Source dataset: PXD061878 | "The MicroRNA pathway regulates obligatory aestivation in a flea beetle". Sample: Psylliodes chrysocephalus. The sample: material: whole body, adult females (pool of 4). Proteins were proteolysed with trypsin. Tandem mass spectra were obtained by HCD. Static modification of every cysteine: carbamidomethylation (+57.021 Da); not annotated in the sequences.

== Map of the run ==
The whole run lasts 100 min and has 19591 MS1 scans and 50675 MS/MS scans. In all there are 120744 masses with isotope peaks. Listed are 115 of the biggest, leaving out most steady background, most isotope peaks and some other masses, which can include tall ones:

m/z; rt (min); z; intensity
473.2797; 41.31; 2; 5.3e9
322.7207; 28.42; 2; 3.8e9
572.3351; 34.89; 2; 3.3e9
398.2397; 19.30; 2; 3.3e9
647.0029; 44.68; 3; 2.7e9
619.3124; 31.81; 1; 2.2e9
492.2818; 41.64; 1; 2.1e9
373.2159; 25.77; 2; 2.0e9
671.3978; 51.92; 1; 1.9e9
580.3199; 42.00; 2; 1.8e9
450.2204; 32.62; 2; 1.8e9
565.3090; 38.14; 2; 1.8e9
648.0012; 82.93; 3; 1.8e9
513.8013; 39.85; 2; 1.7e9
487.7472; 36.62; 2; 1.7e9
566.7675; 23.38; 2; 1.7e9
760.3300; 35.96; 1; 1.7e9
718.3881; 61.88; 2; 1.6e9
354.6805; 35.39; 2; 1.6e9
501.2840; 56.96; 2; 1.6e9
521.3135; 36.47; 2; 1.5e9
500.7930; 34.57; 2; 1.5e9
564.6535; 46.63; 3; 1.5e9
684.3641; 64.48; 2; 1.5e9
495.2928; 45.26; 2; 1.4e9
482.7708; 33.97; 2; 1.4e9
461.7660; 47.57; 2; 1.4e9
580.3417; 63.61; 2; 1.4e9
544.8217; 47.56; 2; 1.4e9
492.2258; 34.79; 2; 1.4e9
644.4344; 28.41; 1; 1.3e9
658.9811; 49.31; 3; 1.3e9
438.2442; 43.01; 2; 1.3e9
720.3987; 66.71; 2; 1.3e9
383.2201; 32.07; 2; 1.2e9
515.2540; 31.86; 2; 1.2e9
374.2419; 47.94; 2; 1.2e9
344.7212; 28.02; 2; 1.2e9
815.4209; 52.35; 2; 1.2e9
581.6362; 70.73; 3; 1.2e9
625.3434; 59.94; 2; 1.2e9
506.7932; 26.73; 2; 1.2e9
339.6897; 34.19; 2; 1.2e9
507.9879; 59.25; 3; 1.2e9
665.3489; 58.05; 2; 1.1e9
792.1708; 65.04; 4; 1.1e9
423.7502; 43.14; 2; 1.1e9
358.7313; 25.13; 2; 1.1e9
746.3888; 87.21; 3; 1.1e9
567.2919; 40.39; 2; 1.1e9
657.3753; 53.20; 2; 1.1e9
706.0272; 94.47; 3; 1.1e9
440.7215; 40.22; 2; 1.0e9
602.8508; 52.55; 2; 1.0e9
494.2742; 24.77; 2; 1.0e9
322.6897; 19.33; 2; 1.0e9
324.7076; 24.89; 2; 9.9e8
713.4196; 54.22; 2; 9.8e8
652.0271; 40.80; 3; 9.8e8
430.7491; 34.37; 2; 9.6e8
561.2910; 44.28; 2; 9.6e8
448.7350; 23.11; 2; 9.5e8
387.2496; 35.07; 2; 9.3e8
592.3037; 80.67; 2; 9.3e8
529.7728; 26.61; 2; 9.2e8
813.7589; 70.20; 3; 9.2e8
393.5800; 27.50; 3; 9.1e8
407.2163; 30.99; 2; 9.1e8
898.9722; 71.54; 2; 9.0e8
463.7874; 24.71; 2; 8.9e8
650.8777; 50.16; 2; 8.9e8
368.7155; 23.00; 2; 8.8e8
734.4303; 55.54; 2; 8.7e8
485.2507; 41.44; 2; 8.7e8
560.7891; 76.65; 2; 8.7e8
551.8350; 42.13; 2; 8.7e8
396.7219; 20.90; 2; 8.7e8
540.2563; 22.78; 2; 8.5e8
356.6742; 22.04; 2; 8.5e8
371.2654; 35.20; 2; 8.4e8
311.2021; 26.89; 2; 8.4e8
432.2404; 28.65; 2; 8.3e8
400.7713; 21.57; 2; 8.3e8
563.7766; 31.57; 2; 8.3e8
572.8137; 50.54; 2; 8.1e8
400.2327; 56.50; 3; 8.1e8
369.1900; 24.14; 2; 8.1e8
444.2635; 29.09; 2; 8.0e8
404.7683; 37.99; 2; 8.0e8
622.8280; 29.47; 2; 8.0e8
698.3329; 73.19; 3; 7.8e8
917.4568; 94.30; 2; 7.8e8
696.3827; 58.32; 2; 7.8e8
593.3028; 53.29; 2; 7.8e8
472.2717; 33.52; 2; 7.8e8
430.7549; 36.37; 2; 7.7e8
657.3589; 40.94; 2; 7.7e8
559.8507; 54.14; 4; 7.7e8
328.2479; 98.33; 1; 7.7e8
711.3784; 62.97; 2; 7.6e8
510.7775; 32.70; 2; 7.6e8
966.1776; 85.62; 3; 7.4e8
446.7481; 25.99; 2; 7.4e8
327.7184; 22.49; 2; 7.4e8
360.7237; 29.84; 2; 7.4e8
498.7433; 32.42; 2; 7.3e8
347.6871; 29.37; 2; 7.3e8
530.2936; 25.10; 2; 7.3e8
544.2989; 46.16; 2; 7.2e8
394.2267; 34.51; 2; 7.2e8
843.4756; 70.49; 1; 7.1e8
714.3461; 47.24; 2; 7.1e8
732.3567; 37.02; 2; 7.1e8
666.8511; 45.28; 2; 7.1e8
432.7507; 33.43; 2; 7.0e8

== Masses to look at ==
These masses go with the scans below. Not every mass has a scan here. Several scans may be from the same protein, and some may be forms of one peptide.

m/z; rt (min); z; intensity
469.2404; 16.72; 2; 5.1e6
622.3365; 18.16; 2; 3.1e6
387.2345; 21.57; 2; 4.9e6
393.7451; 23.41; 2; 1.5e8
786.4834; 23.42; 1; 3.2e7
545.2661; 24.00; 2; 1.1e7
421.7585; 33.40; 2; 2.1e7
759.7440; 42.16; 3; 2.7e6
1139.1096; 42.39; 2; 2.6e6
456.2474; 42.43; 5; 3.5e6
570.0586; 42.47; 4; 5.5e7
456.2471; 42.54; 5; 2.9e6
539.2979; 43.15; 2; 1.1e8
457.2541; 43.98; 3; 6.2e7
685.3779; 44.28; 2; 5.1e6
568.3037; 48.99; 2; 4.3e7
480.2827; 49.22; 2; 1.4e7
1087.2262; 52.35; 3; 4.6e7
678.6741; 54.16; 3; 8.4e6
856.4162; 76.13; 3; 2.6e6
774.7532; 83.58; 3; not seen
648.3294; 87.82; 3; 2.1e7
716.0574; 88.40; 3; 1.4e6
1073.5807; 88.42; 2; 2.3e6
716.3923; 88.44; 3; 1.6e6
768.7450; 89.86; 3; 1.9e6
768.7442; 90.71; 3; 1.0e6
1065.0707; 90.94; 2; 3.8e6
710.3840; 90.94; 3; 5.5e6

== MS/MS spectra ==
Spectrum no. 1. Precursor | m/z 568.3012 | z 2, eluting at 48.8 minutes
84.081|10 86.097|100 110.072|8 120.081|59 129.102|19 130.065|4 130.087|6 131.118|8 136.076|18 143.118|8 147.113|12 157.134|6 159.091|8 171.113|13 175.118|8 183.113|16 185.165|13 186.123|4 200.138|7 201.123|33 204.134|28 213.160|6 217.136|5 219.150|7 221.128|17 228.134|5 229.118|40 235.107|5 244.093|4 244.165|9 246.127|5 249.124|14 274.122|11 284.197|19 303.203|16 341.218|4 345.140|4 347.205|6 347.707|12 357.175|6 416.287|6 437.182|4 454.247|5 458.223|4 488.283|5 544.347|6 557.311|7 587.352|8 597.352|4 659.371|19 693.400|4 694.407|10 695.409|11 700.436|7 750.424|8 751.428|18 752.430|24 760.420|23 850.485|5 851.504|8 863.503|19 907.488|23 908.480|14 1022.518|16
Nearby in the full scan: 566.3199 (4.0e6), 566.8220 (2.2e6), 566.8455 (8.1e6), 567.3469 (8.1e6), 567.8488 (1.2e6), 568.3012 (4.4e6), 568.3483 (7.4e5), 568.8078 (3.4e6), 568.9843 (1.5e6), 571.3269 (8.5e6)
Fragment assignments: y1 (147.11); y2 (204.13); y3 (303.20); y4 (416.29); y5 (544.35); y6 (659.37); y7 (760.42); y8 (907.49); y8^2 (454.25); y9 (1022.52); b2 (229.12); y1-H2O (129.10); y1-NH3 (130.09); y2-H2O (186.12); a2 (201.12); int. LV-CO (185.17); int. LV (213.16); int. FT-CO (221.13); int. DQ (244.09); int. FT (249.12); int. QLV (341.22); int. TDQ (345.14); int. DQL (357.18); int. TDQL (458.22); imm(K-NH3) (84.08); imm(L/I) (86.10); imm(F) (120.08)
Candidate: LDFTDQLVGK - 99%
From: Cellulase (PSYICH_LOCUS15032, A0A9P0DDW4)

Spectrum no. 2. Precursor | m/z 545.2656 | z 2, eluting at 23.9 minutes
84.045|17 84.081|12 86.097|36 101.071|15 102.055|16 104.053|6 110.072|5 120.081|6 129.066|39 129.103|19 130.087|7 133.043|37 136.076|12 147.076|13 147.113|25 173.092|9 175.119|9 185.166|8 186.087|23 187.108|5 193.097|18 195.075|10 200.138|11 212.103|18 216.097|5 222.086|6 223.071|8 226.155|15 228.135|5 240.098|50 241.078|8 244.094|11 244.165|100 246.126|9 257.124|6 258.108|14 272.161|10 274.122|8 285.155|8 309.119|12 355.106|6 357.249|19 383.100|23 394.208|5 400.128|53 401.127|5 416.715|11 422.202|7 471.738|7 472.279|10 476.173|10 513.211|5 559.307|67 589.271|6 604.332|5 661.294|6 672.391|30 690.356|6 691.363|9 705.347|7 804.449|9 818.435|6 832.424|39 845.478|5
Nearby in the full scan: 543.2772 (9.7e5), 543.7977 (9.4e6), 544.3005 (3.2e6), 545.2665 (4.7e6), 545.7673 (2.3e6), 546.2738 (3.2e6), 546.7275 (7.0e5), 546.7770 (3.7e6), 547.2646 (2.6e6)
Fragment assignments: y1 (147.11); y2 (244.17); y3 (357.25); y4 (472.28); y5 (559.31); y6 (672.39); y7 (832.42); y7^2 (416.72); b2 (258.11); y1-H2O (129.10); y1-NH3 (130.09); y2-H2O (226.16); y8-H2O^2 (471.74); b2-H2O (240.10); b3-H2O (400.13); b4-H2O (513.21); a1 (102.06); int. CL-CO (246.13); int. CL (274.12); imm(E-H2O) (84.05); imm(K-NH3) (84.08); imm(L/I) (86.10); imm(Q) (101.07); imm(C(cam)) (133.04)
Candidate: EQCLSDLPK - 99%
From: Cellulase (PSYICH_LOCUS15032, A0A9P0DDW4)

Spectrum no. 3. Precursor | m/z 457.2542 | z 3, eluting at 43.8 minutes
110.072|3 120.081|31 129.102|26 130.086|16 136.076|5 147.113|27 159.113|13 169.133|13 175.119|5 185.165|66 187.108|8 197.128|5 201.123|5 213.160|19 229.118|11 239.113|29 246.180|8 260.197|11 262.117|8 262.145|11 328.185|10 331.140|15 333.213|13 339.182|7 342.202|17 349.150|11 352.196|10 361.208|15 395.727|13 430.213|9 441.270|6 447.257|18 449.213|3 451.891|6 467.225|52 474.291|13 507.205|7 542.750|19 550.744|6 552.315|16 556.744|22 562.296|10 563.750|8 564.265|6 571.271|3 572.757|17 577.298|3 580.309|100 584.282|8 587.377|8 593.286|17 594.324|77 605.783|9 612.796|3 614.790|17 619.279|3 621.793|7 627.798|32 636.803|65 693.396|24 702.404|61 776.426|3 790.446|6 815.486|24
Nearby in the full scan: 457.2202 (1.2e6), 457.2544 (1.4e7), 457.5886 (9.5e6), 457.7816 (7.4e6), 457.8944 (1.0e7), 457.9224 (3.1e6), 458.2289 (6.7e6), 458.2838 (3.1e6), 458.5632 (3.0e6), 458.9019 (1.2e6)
Fragment assignments: y1 (147.11); y2 (246.18); y3 (333.21); y4 (447.26); y5 (594.32); y6 (693.40); y7 (790.45); y7^2 (395.73); b2 (239.11); b3 (352.20); b4 (467.23); b5 (580.31); b6^2 (339.18); b7 (776.43); y1-H2O (129.10); y1-NH3 (130.09); y5-NH3 (577.30); b4-H2O (449.21); b5-H2O (562.30); a5 (552.32); int. SV-CO (159.11); int. PV-CO (169.13); int. SV (187.11); int. PV (197.13); int. LD-CO (201.12); int. LD (229.12); int. FN (262.12); int. FNS-H2O (331.14); int. LDL (342.20); int. FNS (349.15); imm(H) (110.07); imm(F) (120.08)
Candidate: THLDLPVFNSVK - 99%
From: Succinate--CoA ligase [ADP/GDP-forming] subunit alpha, mitochondrial (PSYICH_LOCUS4634, A0A9P0GB49)

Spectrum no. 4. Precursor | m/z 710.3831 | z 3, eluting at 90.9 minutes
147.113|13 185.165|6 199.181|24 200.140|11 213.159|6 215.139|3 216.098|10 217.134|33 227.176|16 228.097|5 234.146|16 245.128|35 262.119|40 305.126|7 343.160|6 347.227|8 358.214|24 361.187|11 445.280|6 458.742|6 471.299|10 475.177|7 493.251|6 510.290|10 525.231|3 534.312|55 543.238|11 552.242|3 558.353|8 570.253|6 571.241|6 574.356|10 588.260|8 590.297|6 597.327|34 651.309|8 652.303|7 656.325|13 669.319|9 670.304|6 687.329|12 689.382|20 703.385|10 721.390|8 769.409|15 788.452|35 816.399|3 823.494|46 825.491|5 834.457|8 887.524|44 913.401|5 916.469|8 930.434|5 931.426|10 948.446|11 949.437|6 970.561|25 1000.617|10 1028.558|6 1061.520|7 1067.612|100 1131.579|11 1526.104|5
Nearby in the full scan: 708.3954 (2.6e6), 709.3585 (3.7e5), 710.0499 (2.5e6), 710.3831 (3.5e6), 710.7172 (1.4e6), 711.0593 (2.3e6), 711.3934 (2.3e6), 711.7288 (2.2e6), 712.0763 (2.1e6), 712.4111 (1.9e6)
Fragment assignments: y1 (147.11); y2 (234.15); y3 (347.23); y4 (510.29); y5 (597.33); y7 (823.49); y8 (970.56); y9 (1067.61); y9^2 (534.31); b5 (475.18); b6 (588.26); b7 (687.33); b9 (948.45); b10 (1061.52); b3-H2O (228.10); b6-H2O (570.25); b6-NH3 (571.24); b7-H2O (669.32); b7-NH3 (670.30); b8-H2O (816.40); b9-H2O (930.43); b9-NH3 (931.43); int. LV-CO (185.17); int. LI-CO (199.18); int. LV (213.16); int. TN (216.10); int. PF-CO (217.13); int. LI (227.18); int. PF (245.13); int. FN (262.12); int. NDL (343.16); int. IPF (358.21); int. VFN (361.19); int. IPFL (471.30); int. PFLISY (721.39)
Candidate: GSTNDLVFNIPFLISYISK isolated at M+1 - 99%
From: oxaloacetate tautomerase (PSYICH_LOCUS383, A0A9P0G7P6)

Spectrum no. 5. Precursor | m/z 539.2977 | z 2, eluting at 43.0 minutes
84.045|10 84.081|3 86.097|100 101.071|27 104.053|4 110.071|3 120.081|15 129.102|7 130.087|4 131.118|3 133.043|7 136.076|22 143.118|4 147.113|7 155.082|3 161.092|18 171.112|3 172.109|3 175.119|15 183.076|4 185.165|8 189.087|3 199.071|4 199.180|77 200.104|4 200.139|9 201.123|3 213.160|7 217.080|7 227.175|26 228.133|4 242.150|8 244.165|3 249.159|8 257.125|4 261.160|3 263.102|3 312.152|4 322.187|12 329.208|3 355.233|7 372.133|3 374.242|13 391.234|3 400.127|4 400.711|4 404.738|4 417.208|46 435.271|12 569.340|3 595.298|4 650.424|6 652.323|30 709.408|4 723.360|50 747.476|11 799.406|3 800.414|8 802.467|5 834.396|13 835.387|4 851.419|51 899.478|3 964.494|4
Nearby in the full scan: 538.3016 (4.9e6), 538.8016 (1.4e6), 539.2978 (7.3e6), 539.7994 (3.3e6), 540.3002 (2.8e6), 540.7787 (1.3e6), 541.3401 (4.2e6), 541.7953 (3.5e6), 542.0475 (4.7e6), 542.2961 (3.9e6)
Fragment assignments: y1 (175.12); y2 (322.19); y3 (435.27); y4 (595.30); y5 (652.32); y6 (723.36); y7 (851.42); y8 (964.49); b2 (227.18); b3 (355.23); y7-NH3 (834.40); a2 (199.18); int. QA-CO (172.11); int. QA (200.10); int. LQ (242.15); int. QAG (257.13); int. LF (261.16); imm(Q-NH3) (84.05); imm(L/I) (86.10); imm(Q) (101.07); imm(F) (120.08); imm(C(cam)) (133.04)
Candidate: LLQAGCLFR - 99%
From: Cellulase (PSYICH_LOCUS15032, A0A9P0DDW4)

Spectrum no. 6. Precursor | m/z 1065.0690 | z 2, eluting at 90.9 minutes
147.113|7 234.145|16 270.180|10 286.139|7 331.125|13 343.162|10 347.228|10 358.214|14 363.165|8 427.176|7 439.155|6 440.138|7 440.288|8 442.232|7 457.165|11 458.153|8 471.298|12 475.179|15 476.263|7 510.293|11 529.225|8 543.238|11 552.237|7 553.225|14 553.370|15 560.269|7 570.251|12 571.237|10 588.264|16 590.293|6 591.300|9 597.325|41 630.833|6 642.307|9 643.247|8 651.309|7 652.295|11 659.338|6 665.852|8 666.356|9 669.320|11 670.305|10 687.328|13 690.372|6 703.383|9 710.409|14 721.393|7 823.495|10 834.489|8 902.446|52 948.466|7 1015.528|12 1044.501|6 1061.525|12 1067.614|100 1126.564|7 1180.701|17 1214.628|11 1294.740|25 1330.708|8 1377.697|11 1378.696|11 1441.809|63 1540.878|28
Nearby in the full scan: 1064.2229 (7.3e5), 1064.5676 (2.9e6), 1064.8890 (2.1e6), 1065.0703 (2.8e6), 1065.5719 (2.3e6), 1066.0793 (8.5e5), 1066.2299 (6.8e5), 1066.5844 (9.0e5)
Fragment assignments: y1 (147.11); y2 (234.15); y3 (347.23); y4 (510.29); y5 (597.33); y6 (710.41); y7 (823.50); y9 (1067.61); y10 (1180.70); y11 (1294.74); y12 (1441.81); y13 (1540.88); b5 (475.18); b6 (588.26); b7 (687.33); b10 (1061.53); b5-H2O (457.17); b5-NH3 (458.15); b6-H2O (570.25); b6-NH3 (571.24); b7-H2O (669.32); b7-NH3 (670.31); b10-NH3 (1044.50); a6 (560.27); a7 (659.34); int. TND (331.13); int. NDL (343.16); int. IPF (358.21); int. NDLV (442.23); int. IPFL (471.30); int. PFLISY (721.39)
Candidate: GSTNDLVFNIPFLISYISK isolated at M+1 - 99%
From: oxaloacetate tautomerase (PSYICH_LOCUS383, A0A9P0G7P6)

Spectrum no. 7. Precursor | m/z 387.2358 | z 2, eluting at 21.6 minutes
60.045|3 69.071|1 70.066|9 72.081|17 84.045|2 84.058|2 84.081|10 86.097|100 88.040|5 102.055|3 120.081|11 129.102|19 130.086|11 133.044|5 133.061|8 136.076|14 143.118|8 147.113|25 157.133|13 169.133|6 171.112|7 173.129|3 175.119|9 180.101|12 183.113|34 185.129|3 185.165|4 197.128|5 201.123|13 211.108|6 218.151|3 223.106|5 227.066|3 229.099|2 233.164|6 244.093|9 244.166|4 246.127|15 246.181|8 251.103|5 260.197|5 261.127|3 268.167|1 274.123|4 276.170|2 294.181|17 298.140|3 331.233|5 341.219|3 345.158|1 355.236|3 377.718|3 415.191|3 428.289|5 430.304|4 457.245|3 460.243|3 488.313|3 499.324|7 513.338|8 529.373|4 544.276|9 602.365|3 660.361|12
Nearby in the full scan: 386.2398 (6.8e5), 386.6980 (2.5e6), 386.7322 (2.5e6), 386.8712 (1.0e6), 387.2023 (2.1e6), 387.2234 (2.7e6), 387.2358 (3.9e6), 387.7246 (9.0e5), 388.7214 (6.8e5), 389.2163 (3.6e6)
Fragment assignments: -
Candidate: unassigned

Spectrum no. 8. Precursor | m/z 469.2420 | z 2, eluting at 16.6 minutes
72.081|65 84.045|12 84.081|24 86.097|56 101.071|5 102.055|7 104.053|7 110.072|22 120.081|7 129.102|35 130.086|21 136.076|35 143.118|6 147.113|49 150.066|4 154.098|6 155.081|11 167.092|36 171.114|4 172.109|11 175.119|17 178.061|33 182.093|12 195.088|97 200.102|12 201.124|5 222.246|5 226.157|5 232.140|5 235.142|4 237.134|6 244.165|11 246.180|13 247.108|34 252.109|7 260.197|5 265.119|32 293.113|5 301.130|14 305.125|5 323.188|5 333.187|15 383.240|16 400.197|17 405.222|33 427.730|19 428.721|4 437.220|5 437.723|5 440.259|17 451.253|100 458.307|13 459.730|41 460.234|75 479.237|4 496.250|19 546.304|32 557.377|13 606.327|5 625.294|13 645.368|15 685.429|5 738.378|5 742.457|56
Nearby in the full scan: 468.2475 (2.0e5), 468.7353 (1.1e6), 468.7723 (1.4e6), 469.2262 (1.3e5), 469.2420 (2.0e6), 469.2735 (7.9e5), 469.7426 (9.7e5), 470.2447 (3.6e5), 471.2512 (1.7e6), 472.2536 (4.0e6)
Fragment assignments: y1 (175.12); y3 (333.19); y4 (496.25); y5 (625.29); y6 (738.38); b2 (200.10); b2-H2O (182.09); a1 (101.07); a2 (172.11); precursor-H2O^2 (460.23); imm(E-H2O) (84.05); imm(L/I) (86.10); imm(E) (102.06); imm(Y) (136.08)
Candidate: QAIEYGTR - 98%
From: Succinate--CoA ligase [ADP/GDP-forming] subunit alpha, mitochondrial (PSYICH_LOCUS4634, A0A9P0GB49)

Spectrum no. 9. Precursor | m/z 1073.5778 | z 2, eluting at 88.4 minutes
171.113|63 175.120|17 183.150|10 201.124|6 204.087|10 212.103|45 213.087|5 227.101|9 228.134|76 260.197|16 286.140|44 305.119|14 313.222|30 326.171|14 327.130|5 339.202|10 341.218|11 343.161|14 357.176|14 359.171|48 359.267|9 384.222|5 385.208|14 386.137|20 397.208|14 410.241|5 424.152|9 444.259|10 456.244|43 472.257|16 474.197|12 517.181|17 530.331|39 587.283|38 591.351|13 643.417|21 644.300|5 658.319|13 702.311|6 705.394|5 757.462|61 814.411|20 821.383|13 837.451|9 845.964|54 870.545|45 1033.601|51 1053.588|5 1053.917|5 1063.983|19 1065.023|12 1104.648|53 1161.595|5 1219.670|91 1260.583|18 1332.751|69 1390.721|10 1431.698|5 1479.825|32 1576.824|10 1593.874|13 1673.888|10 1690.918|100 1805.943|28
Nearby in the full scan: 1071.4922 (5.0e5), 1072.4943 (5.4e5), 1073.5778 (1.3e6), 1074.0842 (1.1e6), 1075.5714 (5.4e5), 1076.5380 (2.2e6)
Fragment assignments: y2 (260.20); y3 (359.27); y5 (530.33); y6 (643.42); y7 (757.46); y8 (870.55); y9 (1033.60); y10 (1104.65); y11 (1219.67); y12 (1332.75); y13 (1479.83); y14 (1593.87); y15 (1690.92); y15^2 (845.96); y16 (1805.94); b2 (171.11); b3 (228.13); b4 (341.22); b5 (456.24); b8 (814.41); y14-NH3 (1576.82); y15-NH3 (1673.89); y15-NH3^2 (837.45); a4 (313.22); int. PN (212.10); int. DP (213.09); int. GLD (286.14); int. LDP (326.17); int. DPN (327.13); int. PNF (359.17); int. LGNV (384.22); int. VGLD (385.21); int. PNFL (472.26); int. DPNF (474.20); int. PNFLD (587.28); int. PNFLDA (658.32)
Candidate: AVGLDPNFLDAYINLGNVLK - 99%
From: UDP-N-acetylglucosamine--peptide N-acetylglucosaminyltransferase 110 kDa subunit (PSYICH_LOCUS1113, A0A9P0G4F6)

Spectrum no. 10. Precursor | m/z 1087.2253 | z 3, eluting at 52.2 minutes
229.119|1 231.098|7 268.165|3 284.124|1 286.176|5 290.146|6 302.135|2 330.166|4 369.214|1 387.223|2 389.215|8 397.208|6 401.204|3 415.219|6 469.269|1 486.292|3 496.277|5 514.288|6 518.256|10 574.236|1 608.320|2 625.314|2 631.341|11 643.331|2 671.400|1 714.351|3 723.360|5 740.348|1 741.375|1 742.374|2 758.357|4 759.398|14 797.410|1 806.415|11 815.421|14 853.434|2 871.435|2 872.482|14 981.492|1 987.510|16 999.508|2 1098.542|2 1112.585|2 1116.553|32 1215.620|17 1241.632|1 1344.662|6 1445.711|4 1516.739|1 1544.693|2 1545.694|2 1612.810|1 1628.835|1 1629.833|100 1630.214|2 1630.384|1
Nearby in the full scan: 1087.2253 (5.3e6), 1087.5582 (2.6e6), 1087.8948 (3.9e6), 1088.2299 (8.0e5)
Fragment assignments: -
Candidate: not identified

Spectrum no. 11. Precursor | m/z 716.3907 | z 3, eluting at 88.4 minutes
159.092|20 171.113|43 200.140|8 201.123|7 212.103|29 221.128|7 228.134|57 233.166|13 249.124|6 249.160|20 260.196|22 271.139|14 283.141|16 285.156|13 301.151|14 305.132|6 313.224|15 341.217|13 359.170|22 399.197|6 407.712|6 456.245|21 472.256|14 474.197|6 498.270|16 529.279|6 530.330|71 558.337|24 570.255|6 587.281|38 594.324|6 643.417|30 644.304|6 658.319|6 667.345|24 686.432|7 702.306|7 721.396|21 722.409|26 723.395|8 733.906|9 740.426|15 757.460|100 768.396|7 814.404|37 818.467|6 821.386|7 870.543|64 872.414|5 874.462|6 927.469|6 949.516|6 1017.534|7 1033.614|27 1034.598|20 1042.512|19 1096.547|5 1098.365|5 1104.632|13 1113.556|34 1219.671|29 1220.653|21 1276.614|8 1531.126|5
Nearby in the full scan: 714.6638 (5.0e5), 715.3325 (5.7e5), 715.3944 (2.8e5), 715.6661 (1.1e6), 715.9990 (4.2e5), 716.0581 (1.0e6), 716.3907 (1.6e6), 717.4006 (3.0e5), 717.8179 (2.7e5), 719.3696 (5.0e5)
Fragment assignments: y2 (260.20); y5 (530.33); y6 (643.42); y7 (757.46); y8 (870.54); y9 (1033.61); y10 (1104.63); y11 (1219.67); y13^2 (740.43); b2 (171.11); b3 (228.13); b4 (341.22); b5 (456.25); b7 (667.35); b8 (814.40); b10 (1042.51); b11 (1113.56); b12 (1276.61); b11-NH3 (1096.55); a3 (200.14); a4 (313.22); int. PN (212.10); int. GNV (271.14); int. NLG (285.16); int. PNF (359.17); int. NLGN (399.20); int. PNFL (472.26); int. DPNF (474.20); int. PNFLD (587.28); int. PNFLDA (658.32)
Candidate: AVGLDPNFLDAYINLGNVLK isolated at M+1 - 99%
From: UDP-N-acetylglucosamine--peptide N-acetylglucosaminyltransferase 110 kDa subunit (PSYICH_LOCUS1113, A0A9P0G4F6)

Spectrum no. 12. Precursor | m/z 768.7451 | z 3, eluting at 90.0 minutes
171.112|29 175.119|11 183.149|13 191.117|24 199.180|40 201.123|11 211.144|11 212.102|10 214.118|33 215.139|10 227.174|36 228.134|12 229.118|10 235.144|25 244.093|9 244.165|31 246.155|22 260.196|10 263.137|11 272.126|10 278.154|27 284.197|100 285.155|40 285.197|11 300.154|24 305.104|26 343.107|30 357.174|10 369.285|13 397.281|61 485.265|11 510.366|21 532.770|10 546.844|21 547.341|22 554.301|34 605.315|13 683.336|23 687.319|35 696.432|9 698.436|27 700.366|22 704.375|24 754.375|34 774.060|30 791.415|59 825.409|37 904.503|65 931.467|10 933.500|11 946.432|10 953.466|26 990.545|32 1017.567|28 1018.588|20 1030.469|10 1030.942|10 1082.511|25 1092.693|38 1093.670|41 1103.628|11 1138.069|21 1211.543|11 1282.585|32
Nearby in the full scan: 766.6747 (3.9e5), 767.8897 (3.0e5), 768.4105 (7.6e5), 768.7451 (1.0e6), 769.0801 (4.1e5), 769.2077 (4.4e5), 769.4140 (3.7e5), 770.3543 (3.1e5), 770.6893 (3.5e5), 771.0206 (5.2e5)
Fragment assignments: y2 (278.15); y4 (554.30); y5 (683.34); y6 (754.38); y7 (825.41); y8 (953.47); y9 (1082.51); y10 (1211.54); y11 (1282.59); b2 (171.11); b3 (284.20); b4 (397.28); b5 (510.37); b7 (696.43); b12 (1093.67); a4 (369.29); int. GGV (214.12); int. IGG (228.13); int. GGVA (285.16); int. IGE (300.15); int. GEIG (357.17)
Candidate: GIILIGEIGGVAEEQAAEYLMK - 99%
From: Succinate--CoA ligase [ADP/GDP-forming] subunit alpha, mitochondrial (PSYICH_LOCUS4634, A0A9P0GB49)

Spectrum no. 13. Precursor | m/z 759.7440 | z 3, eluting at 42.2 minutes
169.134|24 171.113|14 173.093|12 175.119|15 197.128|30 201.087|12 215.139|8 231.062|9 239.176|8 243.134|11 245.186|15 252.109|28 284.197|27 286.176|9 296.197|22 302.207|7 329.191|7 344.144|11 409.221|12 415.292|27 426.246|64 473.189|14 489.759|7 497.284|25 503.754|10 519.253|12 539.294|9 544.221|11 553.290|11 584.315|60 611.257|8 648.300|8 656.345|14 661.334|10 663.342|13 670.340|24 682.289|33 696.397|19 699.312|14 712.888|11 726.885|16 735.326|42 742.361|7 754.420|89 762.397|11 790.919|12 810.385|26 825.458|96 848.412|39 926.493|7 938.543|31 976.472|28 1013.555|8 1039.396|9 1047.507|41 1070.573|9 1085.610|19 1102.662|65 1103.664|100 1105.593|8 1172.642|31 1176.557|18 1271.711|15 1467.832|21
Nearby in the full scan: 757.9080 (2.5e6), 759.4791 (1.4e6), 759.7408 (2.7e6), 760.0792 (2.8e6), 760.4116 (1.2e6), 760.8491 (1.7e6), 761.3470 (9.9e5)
Fragment assignments: y1 (175.12); y3 (329.19); y4 (426.25); y5 (497.28); y6 (584.32); y8 (754.42); y9 (825.46); y10 (938.54); y11 (1085.61); y12 (1172.64); y13 (1271.71); y15 (1467.83); y21^2 (1013.56); y22^2 (1070.57); b2 (252.11); b6 (611.26); b7 (682.29); b8 (810.39); b10^2 (503.75); b11^2 (553.29); b13^2 (670.34); b14^2 (726.89); b15^2 (762.40); b16^2 (790.92); b19^2 (926.49); y4-NH3 (409.22); b13-H2O^2 (661.33); int. PV-CO (169.13); int. GL (171.11); int. PV (197.13); int. VVS (286.18); int. PVV (296.20)
Candidate: HNSGTNAKPVVSFIAGLSAPPGR - 99%
From: Succinate--CoA ligase [ADP/GDP-forming] subunit alpha, mitochondrial (PSYICH_LOCUS4634, A0A9P0GB49)

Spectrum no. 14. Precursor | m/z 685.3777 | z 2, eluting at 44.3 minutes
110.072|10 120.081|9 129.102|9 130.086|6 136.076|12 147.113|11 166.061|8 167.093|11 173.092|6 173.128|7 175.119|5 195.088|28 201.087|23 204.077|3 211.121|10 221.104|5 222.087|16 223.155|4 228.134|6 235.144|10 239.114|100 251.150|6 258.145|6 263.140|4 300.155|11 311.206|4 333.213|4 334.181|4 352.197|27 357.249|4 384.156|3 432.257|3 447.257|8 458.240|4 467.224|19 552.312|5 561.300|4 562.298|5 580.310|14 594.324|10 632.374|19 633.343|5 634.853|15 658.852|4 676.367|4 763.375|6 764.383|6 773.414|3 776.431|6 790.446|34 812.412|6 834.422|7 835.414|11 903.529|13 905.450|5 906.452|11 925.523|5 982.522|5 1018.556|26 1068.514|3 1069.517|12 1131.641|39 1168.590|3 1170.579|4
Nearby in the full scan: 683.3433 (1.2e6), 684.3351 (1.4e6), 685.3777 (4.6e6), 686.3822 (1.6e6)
Same neutral mass as scan 3, in a different charge state. Recurring here: scan 3's b4, b5, b7, y1, y3, y4, y5 and y7.
Fragment assignments: y1 (147.11); y3 (333.21); y4 (447.26); y5 (594.32); y7 (790.45); y8 (903.53); y9 (1018.56); y10 (1131.64); y11^2 (634.85); b2 (239.11); b3 (352.20); b4 (467.22); b5 (580.31); b7 (776.43); y1-H2O (129.10); y1-NH3 (130.09); y7-NH3 (773.41); b2-H2O (221.10); b5-H2O (562.30); a2 (211.12); a5 (552.31); precursor-H2O^2 (676.37); int. HL-CO (223.16); int. HL (251.15); int. PVFN (458.24); imm(H) (110.07); imm(F) (120.08)
Candidate: THLDLPVFNSVK - 99%
From: Succinate--CoA ligase [ADP/GDP-forming] subunit alpha, mitochondrial (PSYICH_LOCUS4634, A0A9P0GB49)
Probable second peptide in the scan: AEVYAAMAESLGR (2+), giving y1 (175.12); b2 (201.09); b3 (300.16); y4 (432.26); y5 (561.30); y7 (763.38); y9 (905.45); y10 (1068.51)

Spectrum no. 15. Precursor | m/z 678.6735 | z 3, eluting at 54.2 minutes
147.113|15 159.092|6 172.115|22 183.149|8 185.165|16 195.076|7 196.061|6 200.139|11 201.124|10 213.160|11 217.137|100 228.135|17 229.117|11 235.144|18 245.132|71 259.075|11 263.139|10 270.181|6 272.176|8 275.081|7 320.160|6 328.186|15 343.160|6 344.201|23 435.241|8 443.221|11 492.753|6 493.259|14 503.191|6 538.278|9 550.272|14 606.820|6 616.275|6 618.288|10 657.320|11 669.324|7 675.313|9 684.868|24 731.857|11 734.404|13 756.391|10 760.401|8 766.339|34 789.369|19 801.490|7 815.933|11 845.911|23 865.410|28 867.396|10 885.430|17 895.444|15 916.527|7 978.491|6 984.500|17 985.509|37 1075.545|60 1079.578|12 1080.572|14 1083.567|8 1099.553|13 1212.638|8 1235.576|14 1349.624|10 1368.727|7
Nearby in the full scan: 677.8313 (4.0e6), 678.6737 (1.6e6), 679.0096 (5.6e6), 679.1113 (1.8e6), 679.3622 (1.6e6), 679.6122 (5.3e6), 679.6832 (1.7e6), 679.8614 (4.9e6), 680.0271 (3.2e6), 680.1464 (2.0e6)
Fragment assignments: y1 (147.11); y3 (435.24); y6 (766.34); y7 (865.41); y8 (978.49); y9 (1075.55); y9^2 (538.28); y10 (1235.58); y10^2 (618.29); y11 (1349.62); y11^2 (675.31); y12^2 (731.86); y13^2 (789.37); y14^2 (845.91); y15^2 (895.44); b2 (245.13); b3 (344.20); a2 (217.14); int. LV-CO (185.17); int. LN-CO (200.14); int. LD-CO (201.12); int. LV (213.16); int. LN (228.14); int. LD (229.12); int. NC (275.08); int. VLD (328.19); int. DLN (343.16); int. DLNC (503.19)
Candidate: MLVLDLNCPIVSEDCKK - 99%
From: Innexin (PSYICH_LOCUS11364, A0A9P0CX72)

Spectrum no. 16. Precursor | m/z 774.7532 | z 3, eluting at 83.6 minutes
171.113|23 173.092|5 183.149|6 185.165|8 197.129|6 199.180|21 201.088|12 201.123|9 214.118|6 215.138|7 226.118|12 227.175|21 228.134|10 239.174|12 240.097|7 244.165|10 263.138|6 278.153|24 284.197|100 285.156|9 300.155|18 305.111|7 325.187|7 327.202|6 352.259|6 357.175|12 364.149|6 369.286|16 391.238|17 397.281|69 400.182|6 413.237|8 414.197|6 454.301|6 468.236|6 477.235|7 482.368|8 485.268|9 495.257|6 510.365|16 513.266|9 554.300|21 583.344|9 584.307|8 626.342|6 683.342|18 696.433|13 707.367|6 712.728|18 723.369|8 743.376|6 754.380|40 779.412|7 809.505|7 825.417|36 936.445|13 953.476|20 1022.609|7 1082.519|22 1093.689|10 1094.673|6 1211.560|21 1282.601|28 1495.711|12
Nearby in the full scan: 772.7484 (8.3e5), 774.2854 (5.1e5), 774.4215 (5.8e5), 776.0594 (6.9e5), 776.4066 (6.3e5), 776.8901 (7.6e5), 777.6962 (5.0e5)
Fragment assignments: b2 (171.11); b3 (284.20); b4 (397.28); b5 (510.37); b7 (696.43); b8 (809.51); y18-H2O^2 (953.48); a4 (369.29); a5 (482.37); int. GGV (214.12); int. IGG (228.13); int. GGVA (285.16); int. IGE (300.16); int. IGGV (327.20); int. GEIG (357.18); int. AEY (364.15); int. EQAA (400.18); int. LIGE (413.24); int. AEYL (477.24)
Candidate: GIILIGEIGGVAEEQAAEYLM(ox)K isolated at M+2 - 35%
From: Succinate--CoA ligase [ADP/GDP-forming] subunit alpha, mitochondrial (PSYICH_LOCUS4634, A0A9P0GB49), if the peptide is right

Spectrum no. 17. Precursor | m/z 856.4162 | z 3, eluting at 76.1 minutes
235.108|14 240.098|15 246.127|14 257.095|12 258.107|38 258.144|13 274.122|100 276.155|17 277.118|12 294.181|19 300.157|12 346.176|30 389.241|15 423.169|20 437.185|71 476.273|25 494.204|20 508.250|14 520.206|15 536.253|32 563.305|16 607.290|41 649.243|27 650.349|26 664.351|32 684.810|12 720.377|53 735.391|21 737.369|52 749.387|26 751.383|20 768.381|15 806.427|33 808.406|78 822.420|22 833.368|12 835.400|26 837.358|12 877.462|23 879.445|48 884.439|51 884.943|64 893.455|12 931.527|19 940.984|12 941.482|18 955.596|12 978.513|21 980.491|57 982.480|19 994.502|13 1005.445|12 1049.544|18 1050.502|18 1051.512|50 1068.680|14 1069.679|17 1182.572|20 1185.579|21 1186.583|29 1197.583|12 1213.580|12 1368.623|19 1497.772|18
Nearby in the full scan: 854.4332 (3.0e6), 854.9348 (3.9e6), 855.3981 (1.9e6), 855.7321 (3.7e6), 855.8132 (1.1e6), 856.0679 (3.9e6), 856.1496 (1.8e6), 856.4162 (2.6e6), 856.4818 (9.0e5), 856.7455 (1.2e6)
Fragment assignments: -
Candidate: no confident match

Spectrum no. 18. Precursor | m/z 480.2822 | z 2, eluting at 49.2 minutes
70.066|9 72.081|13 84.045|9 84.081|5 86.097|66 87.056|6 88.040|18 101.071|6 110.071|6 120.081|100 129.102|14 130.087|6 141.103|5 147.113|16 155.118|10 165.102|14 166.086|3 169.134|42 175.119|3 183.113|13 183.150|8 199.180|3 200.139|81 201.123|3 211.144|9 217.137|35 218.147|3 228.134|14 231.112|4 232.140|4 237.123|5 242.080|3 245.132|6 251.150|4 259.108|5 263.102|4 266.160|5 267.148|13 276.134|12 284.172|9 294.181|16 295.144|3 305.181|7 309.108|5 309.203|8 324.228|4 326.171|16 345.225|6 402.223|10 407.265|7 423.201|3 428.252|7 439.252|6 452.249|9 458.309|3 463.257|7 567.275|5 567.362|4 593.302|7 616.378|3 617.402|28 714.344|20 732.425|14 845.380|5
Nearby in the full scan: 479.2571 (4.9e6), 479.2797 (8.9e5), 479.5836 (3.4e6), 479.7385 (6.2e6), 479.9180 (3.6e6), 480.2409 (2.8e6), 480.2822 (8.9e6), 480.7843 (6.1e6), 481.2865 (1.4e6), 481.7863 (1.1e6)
Fragment assignments: y1 (147.11); y2 (294.18); y3 (407.27); y5 (617.40); y5^2 (309.20); y6 (732.43); b2 (228.13); y1-H2O (129.10); y1-NH3 (130.09); a1 (87.06); a2 (200.14); int. PL-CO (183.15); int. PL (211.14); int. PLI (324.23); int. IDP (326.17); int. IDPL (439.25); imm(P) (70.07); imm(K-NH3) (84.08); imm(L/I) (86.10); imm(D) (88.04); imm(F) (120.08)
Candidate: NIDPLIFK - 70%
From: Innexin (PSYICH_LOCUS11364, A0A9P0CX72), if the peptide is right
Probable second peptide in the scan: LMFDFSAK (2+), giving y2 (218.15); b2 (245.13); y3 (305.18); y4 (452.25); y5 (567.28); y6 (714.34); y7 (845.38)

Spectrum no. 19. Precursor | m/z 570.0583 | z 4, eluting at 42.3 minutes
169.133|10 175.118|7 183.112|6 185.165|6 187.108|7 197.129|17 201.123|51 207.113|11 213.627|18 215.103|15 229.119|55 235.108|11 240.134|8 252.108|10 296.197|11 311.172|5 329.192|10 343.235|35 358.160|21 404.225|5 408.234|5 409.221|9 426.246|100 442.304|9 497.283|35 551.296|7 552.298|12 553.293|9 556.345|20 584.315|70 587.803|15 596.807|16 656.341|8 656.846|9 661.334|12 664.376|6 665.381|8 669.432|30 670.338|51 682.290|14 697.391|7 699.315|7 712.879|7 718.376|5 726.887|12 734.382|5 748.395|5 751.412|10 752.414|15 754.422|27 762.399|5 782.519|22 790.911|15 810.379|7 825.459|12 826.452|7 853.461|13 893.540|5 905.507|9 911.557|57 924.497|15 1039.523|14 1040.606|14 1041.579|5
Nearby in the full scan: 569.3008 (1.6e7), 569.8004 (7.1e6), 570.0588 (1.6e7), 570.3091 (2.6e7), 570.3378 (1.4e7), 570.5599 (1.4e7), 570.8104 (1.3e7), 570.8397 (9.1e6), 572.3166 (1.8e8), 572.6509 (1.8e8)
The same neutral mass as scan 13, in a different charge state and at about the same time. The peaks in common include scan 13's b16^2, y1, y3, y4, y5, y6, y8 and y9.
Fragment assignments: y1 (175.12); y3 (329.19); y4 (426.25); y4^2 (213.63); y5 (497.28); y6 (584.32); y7 (697.39); y8 (754.42); y9 (825.46); b2 (252.11); b7 (682.29); b8 (810.38); b11^2 (553.29); b12^2 (596.81); b13^2 (670.34); b14^2 (726.89); b15^2 (762.40); b16^2 (790.91); y4-H2O (408.23); y4-NH3 (409.22); y9-H2O^2 (404.23); b12-H2O^2 (587.80); b13-H2O^2 (661.33); b14-NH3^2 (718.38); int. PV-CO (169.13); int. LS-H2O (183.11); int. VS (187.11); int. PV (197.13); int. LS (201.12); int. SF-CO (207.11); int. SF (235.11); int. PVV (296.20)
Candidate: HNSGTNAKPVVSFIAGLSAPPGR - 99%
From: Succinate--CoA ligase [ADP/GDP-forming] subunit alpha, mitochondrial (PSYICH_LOCUS4634, A0A9P0GB49)

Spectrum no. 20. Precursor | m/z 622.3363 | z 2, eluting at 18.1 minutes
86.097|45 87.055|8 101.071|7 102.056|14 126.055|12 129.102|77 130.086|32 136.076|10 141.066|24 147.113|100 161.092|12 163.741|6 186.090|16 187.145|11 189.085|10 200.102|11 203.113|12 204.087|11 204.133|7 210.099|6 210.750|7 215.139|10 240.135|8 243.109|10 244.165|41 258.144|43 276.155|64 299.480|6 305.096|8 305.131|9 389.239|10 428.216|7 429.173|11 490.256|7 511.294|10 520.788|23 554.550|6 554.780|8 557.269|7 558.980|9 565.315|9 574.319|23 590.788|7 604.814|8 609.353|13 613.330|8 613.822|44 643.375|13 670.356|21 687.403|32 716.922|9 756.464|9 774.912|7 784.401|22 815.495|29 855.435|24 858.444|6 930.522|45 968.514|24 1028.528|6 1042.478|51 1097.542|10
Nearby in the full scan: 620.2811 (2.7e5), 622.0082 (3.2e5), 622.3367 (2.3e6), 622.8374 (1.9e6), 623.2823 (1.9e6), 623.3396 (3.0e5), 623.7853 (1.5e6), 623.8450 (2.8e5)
Fragment assignments: y1 (147.11); y2 (276.16); y3 (389.24); y5 (574.32); y6 (687.40); y7 (815.50); y8 (930.52); y10^2 (565.32); b3 (186.09); b5 (429.17); b6 (557.27); b7 (670.36); b8 (784.40); b9 (855.44); b9^2 (428.22); b10 (968.51); b11 (1097.54); y1-H2O (129.10); y1-NH3 (130.09); y2-H2O (258.14); y9-H2O^2 (520.79); a2 (87.06); precursor-H2O^2 (613.33); precursor-NH3^2 (613.82); int. AQ (200.10); imm(L/I) (86.10); imm(Q) (101.07); imm(E) (102.06)
Candidate: GGAQDKINALEK - 99%
From: Succinate--CoA ligase [ADP/GDP-forming] subunit alpha, mitochondrial (PSYICH_LOCUS4634, A0A9P0GB49)

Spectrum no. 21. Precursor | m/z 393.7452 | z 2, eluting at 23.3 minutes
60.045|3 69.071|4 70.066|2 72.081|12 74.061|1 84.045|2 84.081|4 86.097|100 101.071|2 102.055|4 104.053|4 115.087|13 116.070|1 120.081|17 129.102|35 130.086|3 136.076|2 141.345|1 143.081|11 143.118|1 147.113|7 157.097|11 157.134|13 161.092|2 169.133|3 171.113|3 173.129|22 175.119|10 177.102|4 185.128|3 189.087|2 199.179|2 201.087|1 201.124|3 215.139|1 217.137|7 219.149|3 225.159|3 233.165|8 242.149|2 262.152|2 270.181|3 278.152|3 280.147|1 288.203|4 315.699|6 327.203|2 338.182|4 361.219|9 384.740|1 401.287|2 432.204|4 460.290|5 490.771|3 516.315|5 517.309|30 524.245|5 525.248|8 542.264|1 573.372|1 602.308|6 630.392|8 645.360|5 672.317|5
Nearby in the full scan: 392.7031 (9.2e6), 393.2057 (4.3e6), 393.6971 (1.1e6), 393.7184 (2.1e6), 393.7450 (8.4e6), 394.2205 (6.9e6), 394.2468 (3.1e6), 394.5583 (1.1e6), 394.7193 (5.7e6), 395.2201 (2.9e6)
Fragment assignments: y1 (175.12); y2 (262.15); y3 (361.22); y4 (460.29); y5 (517.31); y6 (630.39); y6^2 (315.70); b2 (157.10); b3 (270.18); b4 (327.20); a2 (129.10); precursor-H2O^2 (384.74); int. IG-CO (143.12); int. IG (171.11); imm(S) (60.05); imm(V) (72.08); imm(L/I) (86.10)
Candidate: GVIGVVSR - 99%
From: Succinate--CoA ligase [ADP/GDP-forming] subunit alpha, mitochondrial (PSYICH_LOCUS4634, A0A9P0GB49)

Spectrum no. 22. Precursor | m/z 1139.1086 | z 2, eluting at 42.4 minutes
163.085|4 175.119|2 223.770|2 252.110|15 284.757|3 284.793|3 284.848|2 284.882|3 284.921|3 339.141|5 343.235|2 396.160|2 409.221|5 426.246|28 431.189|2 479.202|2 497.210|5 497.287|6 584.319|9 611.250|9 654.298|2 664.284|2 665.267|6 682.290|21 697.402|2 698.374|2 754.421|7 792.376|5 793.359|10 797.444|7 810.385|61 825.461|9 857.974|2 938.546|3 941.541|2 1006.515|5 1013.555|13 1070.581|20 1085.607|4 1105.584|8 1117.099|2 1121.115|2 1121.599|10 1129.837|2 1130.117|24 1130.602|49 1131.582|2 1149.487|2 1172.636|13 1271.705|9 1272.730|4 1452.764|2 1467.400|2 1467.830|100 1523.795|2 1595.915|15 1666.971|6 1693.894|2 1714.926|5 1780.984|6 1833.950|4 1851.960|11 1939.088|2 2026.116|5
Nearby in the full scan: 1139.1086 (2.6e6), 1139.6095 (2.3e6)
Same neutral mass as scan 19, at another charge and at about the same time. The peaks in common include that scan's b8, y1, y4, y5, y6, y7, y8 and y9.
Fragment assignments: y1 (175.12); y4 (426.25); y5 (497.29); y6 (584.32); y7 (697.40); y8 (754.42); y9 (825.46); y10 (938.55); y11 (1085.61); y12 (1172.64); y13 (1271.71); y15 (1467.83); y16 (1595.92); y17 (1666.97); y18 (1780.98); y19^2 (941.54); y20 (1939.09); y21 (2026.12); y21^2 (1013.56); y22^2 (1070.58); b2 (252.11); b3 (339.14); b4 (396.16); b5 (497.21); b6 (611.25); b7 (682.29); b8 (810.39); b10 (1006.52); b11 (1105.58); b14 (1452.76); b15 (1523.80); b17 (1693.89); b19 (1851.96); y4-NH3 (409.22); b5-H2O (479.20); b7-H2O (664.28); b7-NH3 (665.27); b8-H2O (792.38); b8-NH3 (793.36); b19-H2O (1833.95); a7 (654.30); precursor-H2O^2 (1130.12); precursor-NH3^2 (1130.60)
Candidate: HNSGTNAKPVVSFIAGLSAPPGR - 99%
From: Succinate--CoA ligase [ADP/GDP-forming] subunit alpha, mitochondrial (PSYICH_LOCUS4634, A0A9P0GB49)

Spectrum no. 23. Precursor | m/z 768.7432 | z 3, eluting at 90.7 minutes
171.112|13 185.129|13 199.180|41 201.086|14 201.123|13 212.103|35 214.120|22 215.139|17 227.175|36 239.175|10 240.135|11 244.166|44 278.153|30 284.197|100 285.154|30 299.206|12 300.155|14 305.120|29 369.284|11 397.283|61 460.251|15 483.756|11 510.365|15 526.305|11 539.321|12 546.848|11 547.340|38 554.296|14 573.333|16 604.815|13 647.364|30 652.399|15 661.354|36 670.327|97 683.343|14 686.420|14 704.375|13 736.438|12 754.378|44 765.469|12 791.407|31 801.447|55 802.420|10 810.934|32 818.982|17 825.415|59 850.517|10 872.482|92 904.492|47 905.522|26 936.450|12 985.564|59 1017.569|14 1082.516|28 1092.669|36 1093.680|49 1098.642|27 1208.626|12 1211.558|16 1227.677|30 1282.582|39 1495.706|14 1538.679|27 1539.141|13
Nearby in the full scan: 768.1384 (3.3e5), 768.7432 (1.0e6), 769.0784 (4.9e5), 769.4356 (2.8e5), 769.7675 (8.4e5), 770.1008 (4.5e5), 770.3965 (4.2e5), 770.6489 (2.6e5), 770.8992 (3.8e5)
Same precursor as scan 12. The peaks in common include that scan's y2, y4, y5, y6, y7, y9, y10 and y11.
Fragment assignments: y2 (278.15); y4 (554.30); y5 (683.34); y6 (754.38); y7 (825.42); y9 (1082.52); y10 (1211.56); y11 (1282.58); y14 (1495.71); b2 (171.11); b3 (284.20); b4 (397.28); b5 (510.37); y8-NH3 (936.45); a4 (369.28); int. GGV (214.12); int. GGVA (285.15); int. IGE (300.16)
Candidate: GIILIGEIGGVAEEQAAEYLMK - 99%
From: Succinate--CoA ligase [ADP/GDP-forming] subunit alpha, mitochondrial (PSYICH_LOCUS4634, A0A9P0GB49)

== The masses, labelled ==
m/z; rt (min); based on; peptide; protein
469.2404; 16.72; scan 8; QAIEYGTR; Succinate--CoA ligase [ADP/GDP-forming] subunit alpha, mitochondrial (A0A9P0GB49)
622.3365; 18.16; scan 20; GGAQDKINALEK; Succinate--CoA ligase [ADP/GDP-forming] subunit alpha, mitochondrial (A0A9P0GB49)
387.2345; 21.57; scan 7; no label; -
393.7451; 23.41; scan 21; GVIGVVSR; Succinate--CoA ligase [ADP/GDP-forming] subunit alpha, mitochondrial (A0A9P0GB49)
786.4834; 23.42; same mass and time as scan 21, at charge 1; GVIGVVSR; Succinate--CoA ligase [ADP/GDP-forming] subunit alpha, mitochondrial (A0A9P0GB49)
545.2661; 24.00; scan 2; EQCLSDLPK; Cellulase (A0A9P0DDW4)
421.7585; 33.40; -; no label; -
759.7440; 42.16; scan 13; HNSGTNAKPVVSFIAGLSAPPGR; Succinate--CoA ligase [ADP/GDP-forming] subunit alpha, mitochondrial (A0A9P0GB49)
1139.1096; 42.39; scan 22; HNSGTNAKPVVSFIAGLSAPPGR; Succinate--CoA ligase [ADP/GDP-forming] subunit alpha, mitochondrial (A0A9P0GB49)
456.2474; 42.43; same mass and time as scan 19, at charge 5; HNSGTNAKPVVSFIAGLSAPPGR; Succinate--CoA ligase [ADP/GDP-forming] subunit alpha, mitochondrial (A0A9P0GB49)
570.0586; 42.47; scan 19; HNSGTNAKPVVSFIAGLSAPPGR; Succinate--CoA ligase [ADP/GDP-forming] subunit alpha, mitochondrial (A0A9P0GB49)
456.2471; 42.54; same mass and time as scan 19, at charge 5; HNSGTNAKPVVSFIAGLSAPPGR; Succinate--CoA ligase [ADP/GDP-forming] subunit alpha, mitochondrial (A0A9P0GB49)
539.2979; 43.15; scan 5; LLQAGCLFR; Cellulase (A0A9P0DDW4)
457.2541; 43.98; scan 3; THLDLPVFNSVK; Succinate--CoA ligase [ADP/GDP-forming] subunit alpha, mitochondrial (A0A9P0GB49)
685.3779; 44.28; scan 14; THLDLPVFNSVK; Succinate--CoA ligase [ADP/GDP-forming] subunit alpha, mitochondrial (A0A9P0GB49)
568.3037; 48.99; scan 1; LDFTDQLVGK; Cellulase (A0A9P0DDW4)
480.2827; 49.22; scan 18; NIDPLIFK (uncertain); Innexin (A0A9P0CX72), if the peptide is right
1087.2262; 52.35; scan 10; no label; -
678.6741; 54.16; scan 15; MLVLDLNCPIVSEDCKK; Innexin (A0A9P0CX72)
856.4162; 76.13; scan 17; no label; -
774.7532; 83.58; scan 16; GIILIGEIGGVAEEQAAEYLM(ox)K isolated at M+2 (only a guess); Succinate--CoA ligase [ADP/GDP-forming] subunit alpha, mitochondrial (A0A9P0GB49), if the peptide is right
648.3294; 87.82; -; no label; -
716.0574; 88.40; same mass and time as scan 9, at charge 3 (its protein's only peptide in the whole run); AVGLDPNFLDAYINLGNVLK; UDP-N-acetylglucosamine--peptide N-acetylglucosaminyltransferase 110 kDa subunit (A0A9P0G4F6) (rests on one peptide)
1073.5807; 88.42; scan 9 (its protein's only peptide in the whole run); AVGLDPNFLDAYINLGNVLK; UDP-N-acetylglucosamine--peptide N-acetylglucosaminyltransferase 110 kDa subunit (A0A9P0G4F6) (rests on one peptide)
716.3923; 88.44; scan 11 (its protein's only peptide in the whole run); AVGLDPNFLDAYINLGNVLK isolated at M+1; UDP-N-acetylglucosamine--peptide N-acetylglucosaminyltransferase 110 kDa subunit (A0A9P0G4F6) (rests on one peptide)
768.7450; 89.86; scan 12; GIILIGEIGGVAEEQAAEYLMK; Succinate--CoA ligase [ADP/GDP-forming] subunit alpha, mitochondrial (A0A9P0GB49)
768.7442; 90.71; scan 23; GIILIGEIGGVAEEQAAEYLMK; Succinate--CoA ligase [ADP/GDP-forming] subunit alpha, mitochondrial (A0A9P0GB49)
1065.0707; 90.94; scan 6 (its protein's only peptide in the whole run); GSTNDLVFNIPFLISYISK isolated at M+1; oxaloacetate tautomerase (A0A9P0G7P6) (rests on one peptide)
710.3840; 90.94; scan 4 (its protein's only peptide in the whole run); GSTNDLVFNIPFLISYISK isolated at M+1; oxaloacetate tautomerase (A0A9P0G7P6) (rests on one peptide)

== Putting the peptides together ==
- Scans 1, 2 and 5: 3 peptides of Cellulase (PSYICH_LOCUS15032, A0A9P0DDW4). These scans cover residues 122-131 and 187-204 of its 237 residues.
- Scans 3, 8, 12, 13, 14, 19, 20, 21, 22 and 23: 6 peptides of Succinate--CoA ligase [ADP/GDP-forming] subunit alpha, mitochondrial (PSYICH_LOCUS4634, A0A9P0GB49). These scans cover residues 58-65, 78-89, 178-185, 235-279 and 293-304 of its 330 residues. Scan 16 may belong here too.